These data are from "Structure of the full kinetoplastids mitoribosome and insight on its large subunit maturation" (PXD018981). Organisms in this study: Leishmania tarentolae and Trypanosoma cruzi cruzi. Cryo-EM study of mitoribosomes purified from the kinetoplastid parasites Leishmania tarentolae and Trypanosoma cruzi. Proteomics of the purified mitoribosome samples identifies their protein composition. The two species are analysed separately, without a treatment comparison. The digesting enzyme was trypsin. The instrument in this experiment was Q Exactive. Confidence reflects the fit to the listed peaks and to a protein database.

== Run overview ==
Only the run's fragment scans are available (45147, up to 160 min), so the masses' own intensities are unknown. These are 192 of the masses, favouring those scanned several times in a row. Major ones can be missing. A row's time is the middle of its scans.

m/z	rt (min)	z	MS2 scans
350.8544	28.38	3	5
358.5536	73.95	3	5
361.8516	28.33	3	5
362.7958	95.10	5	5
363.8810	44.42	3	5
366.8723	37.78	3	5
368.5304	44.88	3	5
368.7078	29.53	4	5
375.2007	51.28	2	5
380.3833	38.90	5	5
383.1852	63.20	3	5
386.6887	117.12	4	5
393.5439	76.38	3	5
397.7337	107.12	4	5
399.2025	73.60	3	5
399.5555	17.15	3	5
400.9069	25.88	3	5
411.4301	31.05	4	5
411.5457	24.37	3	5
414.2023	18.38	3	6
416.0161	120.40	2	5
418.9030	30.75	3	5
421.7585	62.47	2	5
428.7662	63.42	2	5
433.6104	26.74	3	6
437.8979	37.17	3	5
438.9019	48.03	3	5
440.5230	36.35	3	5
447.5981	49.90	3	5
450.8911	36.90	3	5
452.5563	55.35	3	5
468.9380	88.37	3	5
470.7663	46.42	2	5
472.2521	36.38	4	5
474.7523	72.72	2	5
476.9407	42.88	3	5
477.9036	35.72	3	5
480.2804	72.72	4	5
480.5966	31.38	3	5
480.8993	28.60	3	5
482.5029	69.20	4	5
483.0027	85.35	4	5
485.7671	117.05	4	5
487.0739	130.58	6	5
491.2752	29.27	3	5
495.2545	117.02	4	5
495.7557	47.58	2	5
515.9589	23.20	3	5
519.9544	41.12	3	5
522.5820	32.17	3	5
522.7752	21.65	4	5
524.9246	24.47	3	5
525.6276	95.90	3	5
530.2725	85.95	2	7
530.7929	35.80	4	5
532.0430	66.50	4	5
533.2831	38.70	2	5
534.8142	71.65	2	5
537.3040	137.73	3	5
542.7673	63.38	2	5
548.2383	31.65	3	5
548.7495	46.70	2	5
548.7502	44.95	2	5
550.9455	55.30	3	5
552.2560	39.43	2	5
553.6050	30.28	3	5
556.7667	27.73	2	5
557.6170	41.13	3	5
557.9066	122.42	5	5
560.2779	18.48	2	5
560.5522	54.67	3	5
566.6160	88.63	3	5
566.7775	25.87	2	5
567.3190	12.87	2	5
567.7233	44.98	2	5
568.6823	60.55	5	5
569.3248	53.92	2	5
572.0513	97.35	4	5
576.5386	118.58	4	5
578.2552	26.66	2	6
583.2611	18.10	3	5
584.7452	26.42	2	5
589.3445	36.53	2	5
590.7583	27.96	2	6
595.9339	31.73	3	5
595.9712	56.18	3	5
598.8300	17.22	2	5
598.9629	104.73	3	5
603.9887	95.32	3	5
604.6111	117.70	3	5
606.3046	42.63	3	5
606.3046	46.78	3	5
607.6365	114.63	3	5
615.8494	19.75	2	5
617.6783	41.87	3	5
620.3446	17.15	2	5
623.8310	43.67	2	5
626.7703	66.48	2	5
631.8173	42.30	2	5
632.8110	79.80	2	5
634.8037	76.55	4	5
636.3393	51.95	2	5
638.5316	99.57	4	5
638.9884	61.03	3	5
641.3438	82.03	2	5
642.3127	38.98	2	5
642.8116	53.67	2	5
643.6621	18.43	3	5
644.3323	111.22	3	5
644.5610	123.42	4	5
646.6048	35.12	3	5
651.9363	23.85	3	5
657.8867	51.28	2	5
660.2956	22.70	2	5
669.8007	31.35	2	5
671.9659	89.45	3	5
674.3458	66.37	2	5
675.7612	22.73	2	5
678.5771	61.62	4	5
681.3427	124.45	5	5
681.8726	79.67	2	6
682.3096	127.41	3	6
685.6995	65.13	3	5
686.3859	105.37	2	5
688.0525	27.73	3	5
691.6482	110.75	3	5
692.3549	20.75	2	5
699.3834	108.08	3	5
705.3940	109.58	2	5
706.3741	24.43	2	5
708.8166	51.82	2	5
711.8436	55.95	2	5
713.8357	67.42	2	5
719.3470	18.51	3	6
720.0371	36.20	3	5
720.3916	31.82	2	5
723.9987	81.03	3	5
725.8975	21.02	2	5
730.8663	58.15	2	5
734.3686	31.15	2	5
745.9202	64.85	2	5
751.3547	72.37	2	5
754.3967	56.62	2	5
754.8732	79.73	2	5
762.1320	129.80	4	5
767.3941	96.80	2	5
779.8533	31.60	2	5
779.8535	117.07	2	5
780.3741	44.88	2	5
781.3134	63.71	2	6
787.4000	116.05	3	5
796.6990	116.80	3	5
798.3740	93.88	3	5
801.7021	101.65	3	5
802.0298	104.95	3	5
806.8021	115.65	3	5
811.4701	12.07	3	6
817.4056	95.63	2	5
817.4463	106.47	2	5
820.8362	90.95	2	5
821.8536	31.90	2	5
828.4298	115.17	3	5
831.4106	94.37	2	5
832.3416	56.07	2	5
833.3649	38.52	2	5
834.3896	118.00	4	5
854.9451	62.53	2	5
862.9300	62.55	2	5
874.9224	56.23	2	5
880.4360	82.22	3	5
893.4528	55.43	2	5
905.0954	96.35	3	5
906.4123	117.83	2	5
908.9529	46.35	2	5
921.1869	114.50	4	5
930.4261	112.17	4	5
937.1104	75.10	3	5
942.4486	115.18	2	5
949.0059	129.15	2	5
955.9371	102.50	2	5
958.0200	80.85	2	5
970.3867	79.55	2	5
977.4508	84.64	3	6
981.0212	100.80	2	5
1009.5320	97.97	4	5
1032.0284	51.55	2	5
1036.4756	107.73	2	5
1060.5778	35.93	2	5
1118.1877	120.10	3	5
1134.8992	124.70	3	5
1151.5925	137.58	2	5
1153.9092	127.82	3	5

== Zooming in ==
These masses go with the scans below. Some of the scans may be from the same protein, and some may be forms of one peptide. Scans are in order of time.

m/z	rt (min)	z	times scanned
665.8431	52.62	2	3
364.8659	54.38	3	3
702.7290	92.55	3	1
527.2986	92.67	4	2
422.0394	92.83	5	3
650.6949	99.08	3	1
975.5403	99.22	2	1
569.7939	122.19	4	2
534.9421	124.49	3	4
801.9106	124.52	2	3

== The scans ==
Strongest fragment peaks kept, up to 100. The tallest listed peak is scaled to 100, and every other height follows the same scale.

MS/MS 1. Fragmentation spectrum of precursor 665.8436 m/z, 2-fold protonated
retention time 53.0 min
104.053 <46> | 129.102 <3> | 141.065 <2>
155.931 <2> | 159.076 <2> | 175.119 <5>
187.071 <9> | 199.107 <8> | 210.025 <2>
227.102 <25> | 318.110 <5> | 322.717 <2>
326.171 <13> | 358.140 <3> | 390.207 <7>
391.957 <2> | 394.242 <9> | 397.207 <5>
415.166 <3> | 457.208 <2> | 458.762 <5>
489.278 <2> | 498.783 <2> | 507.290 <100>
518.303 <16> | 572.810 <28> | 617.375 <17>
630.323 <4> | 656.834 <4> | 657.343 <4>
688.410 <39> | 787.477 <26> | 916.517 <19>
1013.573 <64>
Fragment matches: 175.12 y1, 390.21 y3, 518.30 y4, 617.38 y5, 688.41 y6, 787.48 y7, 394.24 y7^2+, 916.52 y8, 458.76 y8^2+, 1013.57 y9, 507.29 y9^2+, 572.81 y10^2+, 630.32 y11^2+, 187.07 b2, 318.11 b3, 415.17 b4, 159.08 a2, 656.83 p-H2O^2+, 199.11 PE-CO internal, 227.10 PE internal, 326.17 PEV internal, 358.14 MPE internal, 397.21 PEVA internal, 457.21 MPEV internal, 104.05 immonium M
Best hit: ADMPEVAVKNTR
Match confidence: very high
Source protein: Uncharacterized protein (ECC02_005548, A0A7J6Y516, Trypanosoma cruzi)

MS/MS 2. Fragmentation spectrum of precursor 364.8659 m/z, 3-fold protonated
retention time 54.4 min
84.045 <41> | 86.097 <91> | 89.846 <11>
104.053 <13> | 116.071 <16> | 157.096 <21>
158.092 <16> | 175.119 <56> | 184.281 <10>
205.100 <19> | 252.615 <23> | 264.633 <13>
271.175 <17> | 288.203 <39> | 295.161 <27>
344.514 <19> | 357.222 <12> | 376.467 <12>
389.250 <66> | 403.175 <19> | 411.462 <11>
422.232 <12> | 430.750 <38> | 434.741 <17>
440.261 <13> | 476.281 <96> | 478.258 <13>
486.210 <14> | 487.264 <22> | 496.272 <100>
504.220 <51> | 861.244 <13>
Fragment matches: 175.12 y1, 288.20 y2, 389.25 y3, 476.28 y4, 430.75 y7^2+, 496.27 y8^2+, 504.22 b4, 252.62 b4^2+, 158.09 y1-NH3, 271.18 y2-NH3, 422.23 y7-NH3^2+, 487.26 y8-H2O^2+, 486.21 b4-H2O, 205.10 a2, 403.18 MRD internal, 86.10 immonium L/I, 104.05 immonium M
Best hit: TMRDISTLR
Match confidence: very high
Source protein: Uncharacterized protein (ECC02_005548, A0A7J6Y516, Trypanosoma cruzi)

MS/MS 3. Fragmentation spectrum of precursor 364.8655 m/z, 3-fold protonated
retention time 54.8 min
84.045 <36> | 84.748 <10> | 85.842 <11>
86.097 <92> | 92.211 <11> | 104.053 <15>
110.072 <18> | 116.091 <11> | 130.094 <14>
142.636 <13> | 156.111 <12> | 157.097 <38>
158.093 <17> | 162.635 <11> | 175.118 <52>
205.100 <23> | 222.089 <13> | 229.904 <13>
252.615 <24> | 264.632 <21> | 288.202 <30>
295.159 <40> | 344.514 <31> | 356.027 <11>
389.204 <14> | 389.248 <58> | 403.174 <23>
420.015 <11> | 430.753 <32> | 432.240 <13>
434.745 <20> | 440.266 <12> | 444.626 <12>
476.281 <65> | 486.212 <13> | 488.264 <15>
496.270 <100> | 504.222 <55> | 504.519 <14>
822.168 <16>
The same precursor as scan 2 and at about the same time. The peaks in common include scan 2's b4, b4^2+, y1, y2, y3, y4, y7^2+ and y8^2+.
Fragment matches: 175.12 y1, 288.20 y2, 389.25 y3, 476.28 y4, 430.75 y7^2+, 496.27 y8^2+, 504.22 b4, 252.62 b4^2+, 158.09 y1-NH3, 486.21 b4-H2O, 205.10 a2, 403.17 MRD internal, 86.10 immonium L/I, 104.05 immonium M
Best hit: TMRDISTLR
Match confidence: very high
Source protein: Uncharacterized protein (ECC02_005548, A0A7J6Y516, Trypanosoma cruzi)

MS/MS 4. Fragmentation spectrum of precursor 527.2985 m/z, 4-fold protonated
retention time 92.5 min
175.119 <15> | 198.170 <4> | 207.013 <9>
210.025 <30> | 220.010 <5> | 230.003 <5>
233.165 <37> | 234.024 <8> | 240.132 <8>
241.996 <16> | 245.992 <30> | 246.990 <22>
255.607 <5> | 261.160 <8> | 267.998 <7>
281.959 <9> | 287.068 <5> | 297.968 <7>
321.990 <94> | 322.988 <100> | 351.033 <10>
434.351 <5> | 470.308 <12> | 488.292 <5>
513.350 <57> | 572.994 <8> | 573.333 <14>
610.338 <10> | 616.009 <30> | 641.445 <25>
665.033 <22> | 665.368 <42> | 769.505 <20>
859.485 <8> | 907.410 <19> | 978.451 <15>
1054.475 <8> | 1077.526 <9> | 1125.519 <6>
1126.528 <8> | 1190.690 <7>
Fragment matches: 175.12 y1, 513.35 y4, 641.45 y5, 769.51 y6, 470.31 y8^2+, 572.99 y14^3+, 616.01 y15^3+, 665.03 y16^3+, 261.16 b2, 233.17 a2, 573.33 y14^3+ 13C, 665.37 y16^3+ 13C
Best hit: LFEITREYDAVQKPLKR
Match confidence: very high
Source protein: Uncharacterized protein (ECC02_005548, A0A7J6Y516, Trypanosoma cruzi)

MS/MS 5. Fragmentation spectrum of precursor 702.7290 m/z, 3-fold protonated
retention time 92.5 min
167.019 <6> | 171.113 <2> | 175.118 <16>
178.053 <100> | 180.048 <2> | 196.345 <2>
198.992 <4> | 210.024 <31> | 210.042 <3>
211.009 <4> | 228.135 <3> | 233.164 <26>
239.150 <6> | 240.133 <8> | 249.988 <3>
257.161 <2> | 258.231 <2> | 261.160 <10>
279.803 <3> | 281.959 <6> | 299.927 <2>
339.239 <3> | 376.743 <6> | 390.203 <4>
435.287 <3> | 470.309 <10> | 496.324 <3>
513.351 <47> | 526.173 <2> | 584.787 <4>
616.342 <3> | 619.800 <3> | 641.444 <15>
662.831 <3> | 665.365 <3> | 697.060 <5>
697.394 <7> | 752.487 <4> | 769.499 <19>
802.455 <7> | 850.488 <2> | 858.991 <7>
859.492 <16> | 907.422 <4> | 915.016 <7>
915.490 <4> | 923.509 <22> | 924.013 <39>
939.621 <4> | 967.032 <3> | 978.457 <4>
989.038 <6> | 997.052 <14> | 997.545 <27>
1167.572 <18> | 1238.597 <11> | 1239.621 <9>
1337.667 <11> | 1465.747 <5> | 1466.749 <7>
Same neutral mass as scan 4, in a different charge state and at about the same time. Recurring here: that scan's b2, y1, y4, y5, y6 and y8^2+.
Fragment matches: 175.12 y1, 513.35 y4, 641.44 y5, 769.50 y6, 939.62 y8, 470.31 y8^2+, 802.46 y13^2+, 858.99 y14^2+, 923.51 y15^2+, 997.05 y16^2+, 261.16 b2, 390.20 b3, 1167.57 b9, 1238.60 b10, 619.80 b10^2+, 1337.67 b11, 1465.75 b12, 496.32 y4-NH3, 752.49 y6-NH3, 376.74 y6-NH3^2+, 665.37 y11-NH3^2+, 850.49 y14-NH3^2+, 915.02 y15-NH3^2+, 233.16 a2, 697.06 p-NH3^3+, 171.11 AV internal, 228.14 VQ internal, 257.16 QK internal, 339.24 KPL internal, 697.39 p-NH3^3+ 13C, 924.01 y15^2+ 13C, 997.55 y16^2+ 13C, 1466.75 b12 13C
Best hit: LFEITREYDAVQKPLKR
Match confidence: very high
Source protein: Uncharacterized protein (ECC02_005548, A0A7J6Y516, Trypanosoma cruzi)

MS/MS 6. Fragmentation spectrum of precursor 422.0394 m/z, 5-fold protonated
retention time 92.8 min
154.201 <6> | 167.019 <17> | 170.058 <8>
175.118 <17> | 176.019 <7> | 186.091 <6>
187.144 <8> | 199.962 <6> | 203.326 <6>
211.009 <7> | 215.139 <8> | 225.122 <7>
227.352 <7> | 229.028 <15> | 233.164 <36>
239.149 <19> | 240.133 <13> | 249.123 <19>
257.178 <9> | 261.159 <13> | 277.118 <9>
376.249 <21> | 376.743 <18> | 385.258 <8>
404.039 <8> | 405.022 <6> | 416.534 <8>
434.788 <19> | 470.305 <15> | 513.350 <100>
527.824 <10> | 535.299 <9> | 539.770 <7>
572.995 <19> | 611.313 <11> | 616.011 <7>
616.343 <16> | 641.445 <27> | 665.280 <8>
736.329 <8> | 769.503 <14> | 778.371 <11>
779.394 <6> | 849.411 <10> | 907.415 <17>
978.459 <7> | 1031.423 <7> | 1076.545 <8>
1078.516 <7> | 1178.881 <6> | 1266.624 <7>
Same neutral mass as scan 4, at another charge and at about the same time. The peaks in common include that scan's b2, y1, y4, y5, y6, y8^2+, y14^3+ and y15^3+.
Fragment matches: 175.12 y1, 513.35 y4, 257.18 y4^2+, 641.45 y5, 769.50 y6, 385.26 y6^2+, 434.79 y7^2+, 470.31 y8^2+, 527.82 y9^2+, 535.30 y13^3+, 573.00 y14^3+, 616.01 y15^3+, 261.16 b2, 376.74 y6-NH3^2+, 233.16 a2, 187.14 IT-CO internal, 215.14 IT internal, 249.12 FE-CO internal, 277.12 FE internal
Best hit: LFEITREYDAVQKPLKR
Match confidence: very high
Source protein: Uncharacterized protein (ECC02_005548, A0A7J6Y516, Trypanosoma cruzi)

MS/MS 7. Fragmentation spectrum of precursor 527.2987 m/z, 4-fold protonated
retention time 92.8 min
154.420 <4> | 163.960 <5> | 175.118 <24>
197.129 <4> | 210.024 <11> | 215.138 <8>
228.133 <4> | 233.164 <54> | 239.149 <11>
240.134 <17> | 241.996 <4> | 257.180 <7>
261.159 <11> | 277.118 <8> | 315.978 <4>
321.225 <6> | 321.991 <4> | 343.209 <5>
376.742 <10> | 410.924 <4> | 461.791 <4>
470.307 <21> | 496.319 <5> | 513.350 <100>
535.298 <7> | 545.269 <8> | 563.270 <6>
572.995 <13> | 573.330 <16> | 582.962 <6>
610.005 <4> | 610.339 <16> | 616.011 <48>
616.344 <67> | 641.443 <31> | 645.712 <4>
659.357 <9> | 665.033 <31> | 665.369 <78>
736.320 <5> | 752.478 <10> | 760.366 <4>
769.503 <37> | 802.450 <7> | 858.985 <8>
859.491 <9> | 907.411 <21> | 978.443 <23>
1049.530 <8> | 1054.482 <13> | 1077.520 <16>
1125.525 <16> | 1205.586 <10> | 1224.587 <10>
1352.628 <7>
The same neutral mass as scan 5, in a different charge state and at about the same time. Recurring here: that scan's b2, y1, y4, y5, y6, y8^2+, y13^2+ and y14^2+.
Fragment matches: 175.12 y1, 513.35 y4, 257.18 y4^2+, 641.44 y5, 321.23 y5^2+, 769.50 y6, 470.31 y8^2+, 802.45 y13^2+, 535.30 y13^3+, 858.99 y14^2+, 573.00 y14^3+, 616.01 y15^3+, 665.03 y16^3+, 261.16 b2, 496.32 y4-NH3, 752.48 y6-NH3, 376.74 y6-NH3^2+, 461.79 y8-NH3^2+, 233.16 a2, 197.13 IT-H2O internal, 215.14 IT internal, 228.13 VQ internal, 277.12 FE internal, 573.33 y14^3+ 13C, 616.34 y15^3+ 13C, 859.49 y14^2+ 13C
Best hit: LFEITREYDAVQKPLKR
Match confidence: very high
Source protein: Uncharacterized protein (ECC02_005548, A0A7J6Y516, Trypanosoma cruzi)

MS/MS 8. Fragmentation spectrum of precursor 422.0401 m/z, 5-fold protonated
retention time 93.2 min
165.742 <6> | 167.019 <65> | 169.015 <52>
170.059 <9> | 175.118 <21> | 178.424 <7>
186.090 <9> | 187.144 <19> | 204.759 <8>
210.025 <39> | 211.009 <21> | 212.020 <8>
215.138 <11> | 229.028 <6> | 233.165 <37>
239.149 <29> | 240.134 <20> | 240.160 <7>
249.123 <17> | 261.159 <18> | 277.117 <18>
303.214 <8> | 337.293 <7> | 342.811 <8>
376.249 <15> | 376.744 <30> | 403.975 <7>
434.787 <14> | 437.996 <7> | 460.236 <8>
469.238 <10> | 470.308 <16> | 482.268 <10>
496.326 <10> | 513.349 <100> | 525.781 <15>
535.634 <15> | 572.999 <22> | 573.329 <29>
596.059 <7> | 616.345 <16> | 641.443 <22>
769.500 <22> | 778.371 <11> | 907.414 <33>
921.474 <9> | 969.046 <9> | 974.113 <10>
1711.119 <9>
The same neutral mass as scan 4, at another charge. The peaks in common include that scan's b2, y1, y4, y5, y6, y8^2+ and y14^3+.
Fragment matches: 175.12 y1, 303.21 y2, 513.35 y4, 641.44 y5, 769.50 y6, 434.79 y7^2+, 470.31 y8^2+, 573.00 y14^3+, 261.16 b2, 496.33 y4-NH3, 376.74 y6-NH3^2+, 233.17 a2, 573.33 y14^3+ 13C
Best hit: LFEITREYDAVQKPLKR
Match confidence: very high
Source protein: Uncharacterized protein (ECC02_005548, A0A7J6Y516, Trypanosoma cruzi)

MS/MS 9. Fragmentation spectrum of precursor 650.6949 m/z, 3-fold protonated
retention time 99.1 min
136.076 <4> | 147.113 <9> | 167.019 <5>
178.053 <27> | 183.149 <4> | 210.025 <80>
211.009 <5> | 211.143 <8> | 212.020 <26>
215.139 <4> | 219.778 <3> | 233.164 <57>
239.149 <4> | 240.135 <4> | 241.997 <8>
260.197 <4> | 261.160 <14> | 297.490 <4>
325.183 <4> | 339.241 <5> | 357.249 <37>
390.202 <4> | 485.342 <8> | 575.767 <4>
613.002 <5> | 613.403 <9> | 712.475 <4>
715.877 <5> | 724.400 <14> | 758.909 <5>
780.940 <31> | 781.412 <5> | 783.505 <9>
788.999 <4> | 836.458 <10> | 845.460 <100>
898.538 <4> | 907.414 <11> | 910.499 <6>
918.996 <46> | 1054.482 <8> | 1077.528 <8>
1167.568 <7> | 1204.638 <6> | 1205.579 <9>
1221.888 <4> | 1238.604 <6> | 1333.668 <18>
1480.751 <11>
Compared with scan 6, the neutral mass is about 156.10 Da lighter. The peaks in common include that scan's b2. Moved by the same mass: scan 6's y4 to 357.25 (y3 here), y5 to 485.34 (y4 here), y6 to 613.40 (y5 here).
Fragment matches: 147.11 y1, 260.20 y2, 357.25 y3, 485.34 y4, 613.40 y5, 712.48 y6, 783.51 y7, 898.54 y8, 724.40 y12^2+, 780.94 y13^2+, 845.46 y14^2+, 919.00 y15^2+, 613.00 y15^3+, 261.16 b2, 390.20 b3, 1167.57 b9, 1238.60 b10, 339.24 y3-H2O, 836.46 y14-H2O^2+, 233.16 a2, 183.15 PL-CO internal, 211.14 PL internal, 215.14 IT internal, 136.08 immonium Y
Best hit: LFEITREYDAVQKPLK
Match confidence: very high
Source protein: Uncharacterized protein (ECC02_005548, A0A7J6Y516, Trypanosoma cruzi)

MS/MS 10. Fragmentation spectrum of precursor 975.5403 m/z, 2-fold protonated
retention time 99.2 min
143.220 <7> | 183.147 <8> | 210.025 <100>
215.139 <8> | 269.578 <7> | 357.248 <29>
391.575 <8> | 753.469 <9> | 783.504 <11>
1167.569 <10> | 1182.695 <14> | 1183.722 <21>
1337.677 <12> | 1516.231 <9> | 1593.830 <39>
Same neutral mass as scan 9, at another charge and at about the same time. Recurring here: scan 9's b9, y3 and y7.
Fragment matches: 357.25 y3, 783.50 y7, 1167.57 b9, 1337.68 b11, 1593.83 b13
Best hit: LFEITREYDAVQKPLK
Match confidence: low
Source protein: Uncharacterized protein (ECC02_005548, A0A7J6Y516, Trypanosoma cruzi), if the peptide is right

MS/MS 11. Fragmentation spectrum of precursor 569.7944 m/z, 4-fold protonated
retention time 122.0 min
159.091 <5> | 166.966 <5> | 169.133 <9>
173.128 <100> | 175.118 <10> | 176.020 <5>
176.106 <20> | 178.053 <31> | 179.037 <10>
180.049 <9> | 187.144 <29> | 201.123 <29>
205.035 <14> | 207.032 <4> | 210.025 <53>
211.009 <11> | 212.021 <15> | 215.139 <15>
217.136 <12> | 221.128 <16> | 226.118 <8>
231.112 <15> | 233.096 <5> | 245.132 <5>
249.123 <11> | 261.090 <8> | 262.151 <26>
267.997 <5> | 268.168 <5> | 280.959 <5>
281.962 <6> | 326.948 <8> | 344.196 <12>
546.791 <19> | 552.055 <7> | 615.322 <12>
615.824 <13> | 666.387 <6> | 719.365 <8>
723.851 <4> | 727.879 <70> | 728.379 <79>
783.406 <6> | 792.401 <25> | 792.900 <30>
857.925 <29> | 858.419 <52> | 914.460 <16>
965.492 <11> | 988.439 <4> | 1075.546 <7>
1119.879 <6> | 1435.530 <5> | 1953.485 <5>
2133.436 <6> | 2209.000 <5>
Fragment matches: 175.12 y1, 262.15 y2, 546.79 y9^2+, 615.32 y10^2+, 727.88 y12^2+, 792.40 y13^2+, 857.93 y14^2+, 914.46 y15^2+, 201.12 b2, 792.90 b13^2+, 1075.55 y9-NH3, 719.37 y12-NH3^2+, 173.13 a2, 187.14 TL-CO internal, 215.14 TL internal, 217.14 LM-CO internal, 221.13 FT-CO internal, 226.12 PQ internal, 231.11 FT-H2O internal, 233.10 ME-CO internal, 245.13 LM internal, 249.12 FT internal, 261.09 ME internal, 615.82 y10^2+ 13C, 728.38 y12^2+ 13C, 858.42 y14^2+ 13C
Best hit: SLFTLMEPQHPFRSTLESR
Match confidence: very high
Source protein: Uncharacterized protein (ECC02_005548, A0A7J6Y516, Trypanosoma cruzi)

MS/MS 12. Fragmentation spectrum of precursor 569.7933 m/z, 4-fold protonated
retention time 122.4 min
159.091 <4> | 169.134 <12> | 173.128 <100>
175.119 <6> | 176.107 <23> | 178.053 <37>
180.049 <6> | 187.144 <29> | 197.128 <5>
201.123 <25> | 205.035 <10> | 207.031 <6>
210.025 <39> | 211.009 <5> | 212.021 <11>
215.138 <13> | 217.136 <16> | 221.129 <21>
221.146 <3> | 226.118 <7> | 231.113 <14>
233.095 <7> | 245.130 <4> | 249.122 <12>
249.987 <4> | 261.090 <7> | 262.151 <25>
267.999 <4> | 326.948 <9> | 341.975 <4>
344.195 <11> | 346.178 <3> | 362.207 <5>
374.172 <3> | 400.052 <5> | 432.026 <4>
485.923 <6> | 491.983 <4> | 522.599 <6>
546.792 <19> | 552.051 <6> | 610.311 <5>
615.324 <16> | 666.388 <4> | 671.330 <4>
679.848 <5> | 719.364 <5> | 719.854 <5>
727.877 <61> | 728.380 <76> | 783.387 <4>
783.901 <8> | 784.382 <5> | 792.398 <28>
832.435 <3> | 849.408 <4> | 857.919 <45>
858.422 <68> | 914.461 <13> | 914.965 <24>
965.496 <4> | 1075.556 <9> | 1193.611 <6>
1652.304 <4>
Same precursor as scan 11 and at about the same time. Shared peaks include that scan's y1, y2, y9^2+, y10^2+, y12^2+, y13^2+, y14^2+ and y15^2+.
Fragment matches: 175.12 y1, 262.15 y2, 546.79 y9^2+, 615.32 y10^2+, 727.88 y12^2+, 792.40 y13^2+, 857.92 y14^2+, 914.46 y15^2+, 201.12 b2, 1075.56 y9-NH3, 719.36 y12-NH3^2+, 783.39 y13-H2O^2+, 849.41 y14-NH3^2+, 783.90 b13-H2O^2+, 784.38 b13-NH3^2+, 173.13 a2, 344.20 LFT-H2O internal, 346.18 TLM internal, 362.21 LFT internal, 374.17 LME internal, 728.38 y12^2+ 13C, 858.42 y14^2+ 13C, 914.97 y15^2+ 13C
Best hit: SLFTLMEPQHPFRSTLESR
Match confidence: very high
Source protein: Uncharacterized protein (ECC02_005548, A0A7J6Y516, Trypanosoma cruzi)

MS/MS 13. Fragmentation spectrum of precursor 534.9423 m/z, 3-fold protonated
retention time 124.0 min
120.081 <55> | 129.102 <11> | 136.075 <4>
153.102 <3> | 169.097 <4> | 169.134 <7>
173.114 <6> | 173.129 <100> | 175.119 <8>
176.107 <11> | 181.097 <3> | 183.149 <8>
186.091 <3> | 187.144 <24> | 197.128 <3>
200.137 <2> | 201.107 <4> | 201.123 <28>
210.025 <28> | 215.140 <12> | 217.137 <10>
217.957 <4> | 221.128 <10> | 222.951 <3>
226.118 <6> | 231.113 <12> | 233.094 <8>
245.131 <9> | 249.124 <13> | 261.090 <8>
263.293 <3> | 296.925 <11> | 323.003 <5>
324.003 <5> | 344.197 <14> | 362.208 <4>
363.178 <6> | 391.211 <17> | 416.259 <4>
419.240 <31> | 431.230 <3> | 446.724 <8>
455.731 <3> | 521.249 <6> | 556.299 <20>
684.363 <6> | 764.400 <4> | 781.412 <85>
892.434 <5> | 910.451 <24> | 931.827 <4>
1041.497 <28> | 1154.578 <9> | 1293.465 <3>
Relative to scan 12, the neutral mass is about 673.34 Da lighter. Recurring here: scan 12's b2 and y1. Shifted by that mass, divided by the ion's charge: scan 12's y12^2+ to 391.21 (y6^2+ here), y13^2+ to 455.73 (y7^2+ here), y14^2+ to 521.25 (y8^2+ here).
Fragment matches: 175.12 y1, 419.24 y3, 556.30 y4, 684.36 y5, 781.41 y6, 391.21 y6^2+, 910.45 y7, 455.73 y7^2+, 1041.50 y8, 521.25 y8^2+, 1154.58 y9, 201.12 b2, 892.43 y7-H2O, 446.72 y7-H2O^2+, 431.23 b4-H2O, 173.13 a2, 187.14 TL-CO internal, 197.13 TL-H2O internal, 215.14 TL internal, 217.14 LM-CO internal, 221.13 FT-CO internal, 226.12 PQ internal, 231.11 FT-H2O internal, 233.09 ME-CO internal, 245.13 LM internal, 249.12 FT internal, 261.09 ME internal, 344.20 LFT-H2O internal, 362.21 LFT internal, 363.18 PQH internal, 120.08 immonium F
Best hit: SLFTLMEPQHPFR
Match confidence: very high
Source protein: Uncharacterized protein (ECC02_005548, A0A7J6Y516, Trypanosoma cruzi)

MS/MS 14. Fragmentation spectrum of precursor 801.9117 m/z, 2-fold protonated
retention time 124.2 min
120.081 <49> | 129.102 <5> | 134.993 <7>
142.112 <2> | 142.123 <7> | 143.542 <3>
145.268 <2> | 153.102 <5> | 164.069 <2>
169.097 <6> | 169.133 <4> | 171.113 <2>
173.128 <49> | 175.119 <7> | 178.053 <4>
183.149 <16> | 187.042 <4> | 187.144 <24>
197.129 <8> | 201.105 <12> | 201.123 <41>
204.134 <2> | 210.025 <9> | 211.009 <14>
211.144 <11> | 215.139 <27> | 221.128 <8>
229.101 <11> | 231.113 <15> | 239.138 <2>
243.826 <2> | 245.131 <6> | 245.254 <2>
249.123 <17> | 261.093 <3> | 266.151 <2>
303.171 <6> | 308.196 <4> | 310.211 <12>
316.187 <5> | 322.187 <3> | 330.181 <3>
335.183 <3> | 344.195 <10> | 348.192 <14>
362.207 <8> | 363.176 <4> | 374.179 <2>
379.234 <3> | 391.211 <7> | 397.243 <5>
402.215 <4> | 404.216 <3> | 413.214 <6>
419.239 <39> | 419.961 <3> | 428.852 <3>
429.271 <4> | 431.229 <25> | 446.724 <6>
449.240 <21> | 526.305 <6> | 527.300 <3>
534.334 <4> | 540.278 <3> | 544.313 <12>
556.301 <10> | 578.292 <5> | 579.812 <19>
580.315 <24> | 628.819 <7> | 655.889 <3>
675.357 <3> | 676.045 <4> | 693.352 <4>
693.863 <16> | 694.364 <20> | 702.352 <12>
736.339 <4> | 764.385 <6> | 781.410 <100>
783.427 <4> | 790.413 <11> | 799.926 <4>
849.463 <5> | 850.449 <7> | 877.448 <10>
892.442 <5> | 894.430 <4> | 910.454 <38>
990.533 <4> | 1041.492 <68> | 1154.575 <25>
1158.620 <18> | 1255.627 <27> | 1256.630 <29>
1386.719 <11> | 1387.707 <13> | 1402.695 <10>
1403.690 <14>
Same neutral mass as scan 13, at another charge and at about the same time. Recurring here: scan 13's y1, y3, y4, y6, y6^2+, y7, y8 and y9.
Fragment matches: 175.12 y1, 322.19 y2, 419.24 y3, 556.30 y4, 781.41 y6, 391.21 y6^2+, 910.45 y7, 1041.49 y8, 1154.58 y9, 1255.63 y10, 1402.70 y11, 201.12 b2, 348.19 b3, 449.24 b4, 402.22 y3-NH3, 764.39 y6-NH3, 892.44 y7-H2O, 446.72 y7-H2O^2+, 330.18 b3-H2O, 431.23 b4-H2O, 544.31 b5-H2O, 675.36 b6-H2O, 173.13 a2, 187.14 TL-CO internal, 197.13 TL-H2O internal, 215.14 TL internal, 221.13 FT-CO internal, 231.11 FT-H2O internal, 245.13 LM internal, 249.12 FT internal, 261.09 ME internal, 344.20 LFT-H2O internal, 362.21 LFT internal, 363.18 PQH internal, 120.08 immonium F, 1256.63 y10 13C, 1403.69 y11 13C
Best hit: SLFTLMEPQHPFR
Match confidence: very high
Source protein: Uncharacterized protein (ECC02_005548, A0A7J6Y516, Trypanosoma cruzi)

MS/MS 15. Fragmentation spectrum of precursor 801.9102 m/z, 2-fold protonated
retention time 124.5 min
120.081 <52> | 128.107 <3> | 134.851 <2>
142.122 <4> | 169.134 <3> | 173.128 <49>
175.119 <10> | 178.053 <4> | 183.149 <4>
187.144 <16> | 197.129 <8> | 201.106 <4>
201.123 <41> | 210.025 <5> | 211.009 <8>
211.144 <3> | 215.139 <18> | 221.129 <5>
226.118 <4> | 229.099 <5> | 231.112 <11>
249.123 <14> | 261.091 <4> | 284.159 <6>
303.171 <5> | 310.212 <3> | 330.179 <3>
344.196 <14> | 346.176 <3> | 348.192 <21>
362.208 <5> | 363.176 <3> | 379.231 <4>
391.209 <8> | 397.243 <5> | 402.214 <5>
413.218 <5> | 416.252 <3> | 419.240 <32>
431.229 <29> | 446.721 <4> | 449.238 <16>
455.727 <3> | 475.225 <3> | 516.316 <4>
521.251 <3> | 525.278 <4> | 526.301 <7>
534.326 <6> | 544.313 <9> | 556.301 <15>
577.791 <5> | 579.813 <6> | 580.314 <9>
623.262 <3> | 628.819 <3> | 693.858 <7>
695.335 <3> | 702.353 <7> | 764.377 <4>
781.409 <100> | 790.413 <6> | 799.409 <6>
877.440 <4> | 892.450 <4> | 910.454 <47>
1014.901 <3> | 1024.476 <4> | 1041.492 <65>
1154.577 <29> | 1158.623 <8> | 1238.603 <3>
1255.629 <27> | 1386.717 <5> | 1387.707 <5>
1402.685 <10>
The same neutral mass as scan 13, at another charge. Shared peaks include scan 13's y4, y6, y6^2+, y7, y7^2+, y8, y8^2+ and y9.
Fragment matches: 175.12 y1, 419.24 y3, 556.30 y4, 781.41 y6, 391.21 y6^2+, 910.45 y7, 455.73 y7^2+, 1041.49 y8, 521.25 y8^2+, 1154.58 y9, 577.79 y9^2+, 1255.63 y10, 1402.69 y11, 201.12 b2, 348.19 b3, 449.24 b4, 402.21 y3-NH3, 764.38 y6-NH3, 892.45 y7-H2O, 446.72 y7-H2O^2+, 1024.48 y8-NH3, 1238.60 y10-NH3, 330.18 b3-H2O, 431.23 b4-H2O, 544.31 b5-H2O, 173.13 a2, 187.14 TL-CO internal, 197.13 TL-H2O internal, 215.14 TL internal, 221.13 FT-CO internal, 226.12 PQ internal, 231.11 FT-H2O internal, 249.12 FT internal, 261.09 ME internal, 344.20 LFT-H2O internal, 346.18 TLM internal, 362.21 LFT internal, 363.18 PQH internal, 475.23 TLME internal, 120.08 immonium F
Best hit: SLFTLMEPQHPFR
Match confidence: very high
Source protein: Uncharacterized protein (ECC02_005548, A0A7J6Y516, Trypanosoma cruzi)

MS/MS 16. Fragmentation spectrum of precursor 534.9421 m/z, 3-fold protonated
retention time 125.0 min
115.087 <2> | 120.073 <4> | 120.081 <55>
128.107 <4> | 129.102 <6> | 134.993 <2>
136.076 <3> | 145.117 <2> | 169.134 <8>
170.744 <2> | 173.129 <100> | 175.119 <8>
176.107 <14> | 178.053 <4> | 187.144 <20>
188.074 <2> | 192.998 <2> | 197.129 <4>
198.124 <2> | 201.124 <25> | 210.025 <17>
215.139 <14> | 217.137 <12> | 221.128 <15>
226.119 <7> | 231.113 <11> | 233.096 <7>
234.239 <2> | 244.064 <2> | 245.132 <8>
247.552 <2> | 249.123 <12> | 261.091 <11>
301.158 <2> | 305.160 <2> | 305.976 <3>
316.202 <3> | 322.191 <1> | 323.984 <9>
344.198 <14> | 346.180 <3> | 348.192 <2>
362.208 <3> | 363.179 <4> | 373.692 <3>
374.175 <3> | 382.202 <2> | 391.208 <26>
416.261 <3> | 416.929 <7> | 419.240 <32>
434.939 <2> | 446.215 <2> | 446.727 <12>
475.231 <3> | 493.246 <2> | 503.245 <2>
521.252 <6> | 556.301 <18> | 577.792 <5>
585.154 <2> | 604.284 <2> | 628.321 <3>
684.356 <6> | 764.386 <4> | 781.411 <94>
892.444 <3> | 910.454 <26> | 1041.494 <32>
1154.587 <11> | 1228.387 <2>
Same precursor as scan 13. The peaks in common include that scan's y4, y5, y6, y6^2+, y7, y8, y8^2+ and y9.
Fragment matches: 175.12 y1, 322.19 y2, 419.24 y3, 556.30 y4, 684.36 y5, 781.41 y6, 391.21 y6^2+, 910.45 y7, 1041.49 y8, 521.25 y8^2+, 1154.59 y9, 577.79 y9^2+, 628.32 y10^2+, 201.12 b2, 348.19 b3, 305.16 y2-NH3, 764.39 y6-NH3, 892.44 y7-H2O, 446.73 y7-H2O^2+, 173.13 a2, 187.14 TL-CO internal, 197.13 TL-H2O internal, 198.12 PQ-CO internal, 215.14 TL internal, 217.14 LM-CO internal, 221.13 FT-CO internal, 226.12 PQ internal, 231.11 FT-H2O internal, 233.10 ME-CO internal, 245.13 LM internal, 249.12 FT internal, 261.09 ME internal, 344.20 LFT-H2O internal, 346.18 TLM internal, 362.21 LFT internal, 363.18 PQH internal, 374.18 LME internal, 493.25 FTLM internal, 120.08 immonium F
Best hit: SLFTLMEPQHPFR
Match confidence: very high
Source protein: Uncharacterized protein (ECC02_005548, A0A7J6Y516, Trypanosoma cruzi)

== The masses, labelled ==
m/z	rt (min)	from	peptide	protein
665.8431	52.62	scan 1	ADMPEVAVKNTR	Uncharacterized protein (A0A7J6Y516)
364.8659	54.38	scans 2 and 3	TMRDISTLR	Uncharacterized protein (A0A7J6Y516)
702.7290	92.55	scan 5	LFEITREYDAVQKPLKR	Uncharacterized protein (A0A7J6Y516)
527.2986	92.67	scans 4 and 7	LFEITREYDAVQKPLKR	Uncharacterized protein (A0A7J6Y516)
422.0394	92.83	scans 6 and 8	LFEITREYDAVQKPLKR	Uncharacterized protein (A0A7J6Y516)
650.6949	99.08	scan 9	LFEITREYDAVQKPLK	Uncharacterized protein (A0A7J6Y516)
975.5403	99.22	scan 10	LFEITREYDAVQKPLK (uncertain)	Uncharacterized protein (A0A7J6Y516), if the peptide is right
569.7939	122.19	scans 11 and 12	SLFTLMEPQHPFRSTLESR	Uncharacterized protein (A0A7J6Y516)
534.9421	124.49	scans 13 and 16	SLFTLMEPQHPFR	Uncharacterized protein (A0A7J6Y516)
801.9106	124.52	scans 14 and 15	SLFTLMEPQHPFR	Uncharacterized protein (A0A7J6Y516)

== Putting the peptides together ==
- Scans 1, 2, 3, 4, 5, 6, 7, 8, 9, 11, 12, 13, 14, 15 and 16: 6 peptides of Uncharacterized protein (ECC02_005548, A0A7J6Y516, Trypanosoma cruzi). These scans cover residues 251-307 of its 318 residues. Scan 10 may belong here too.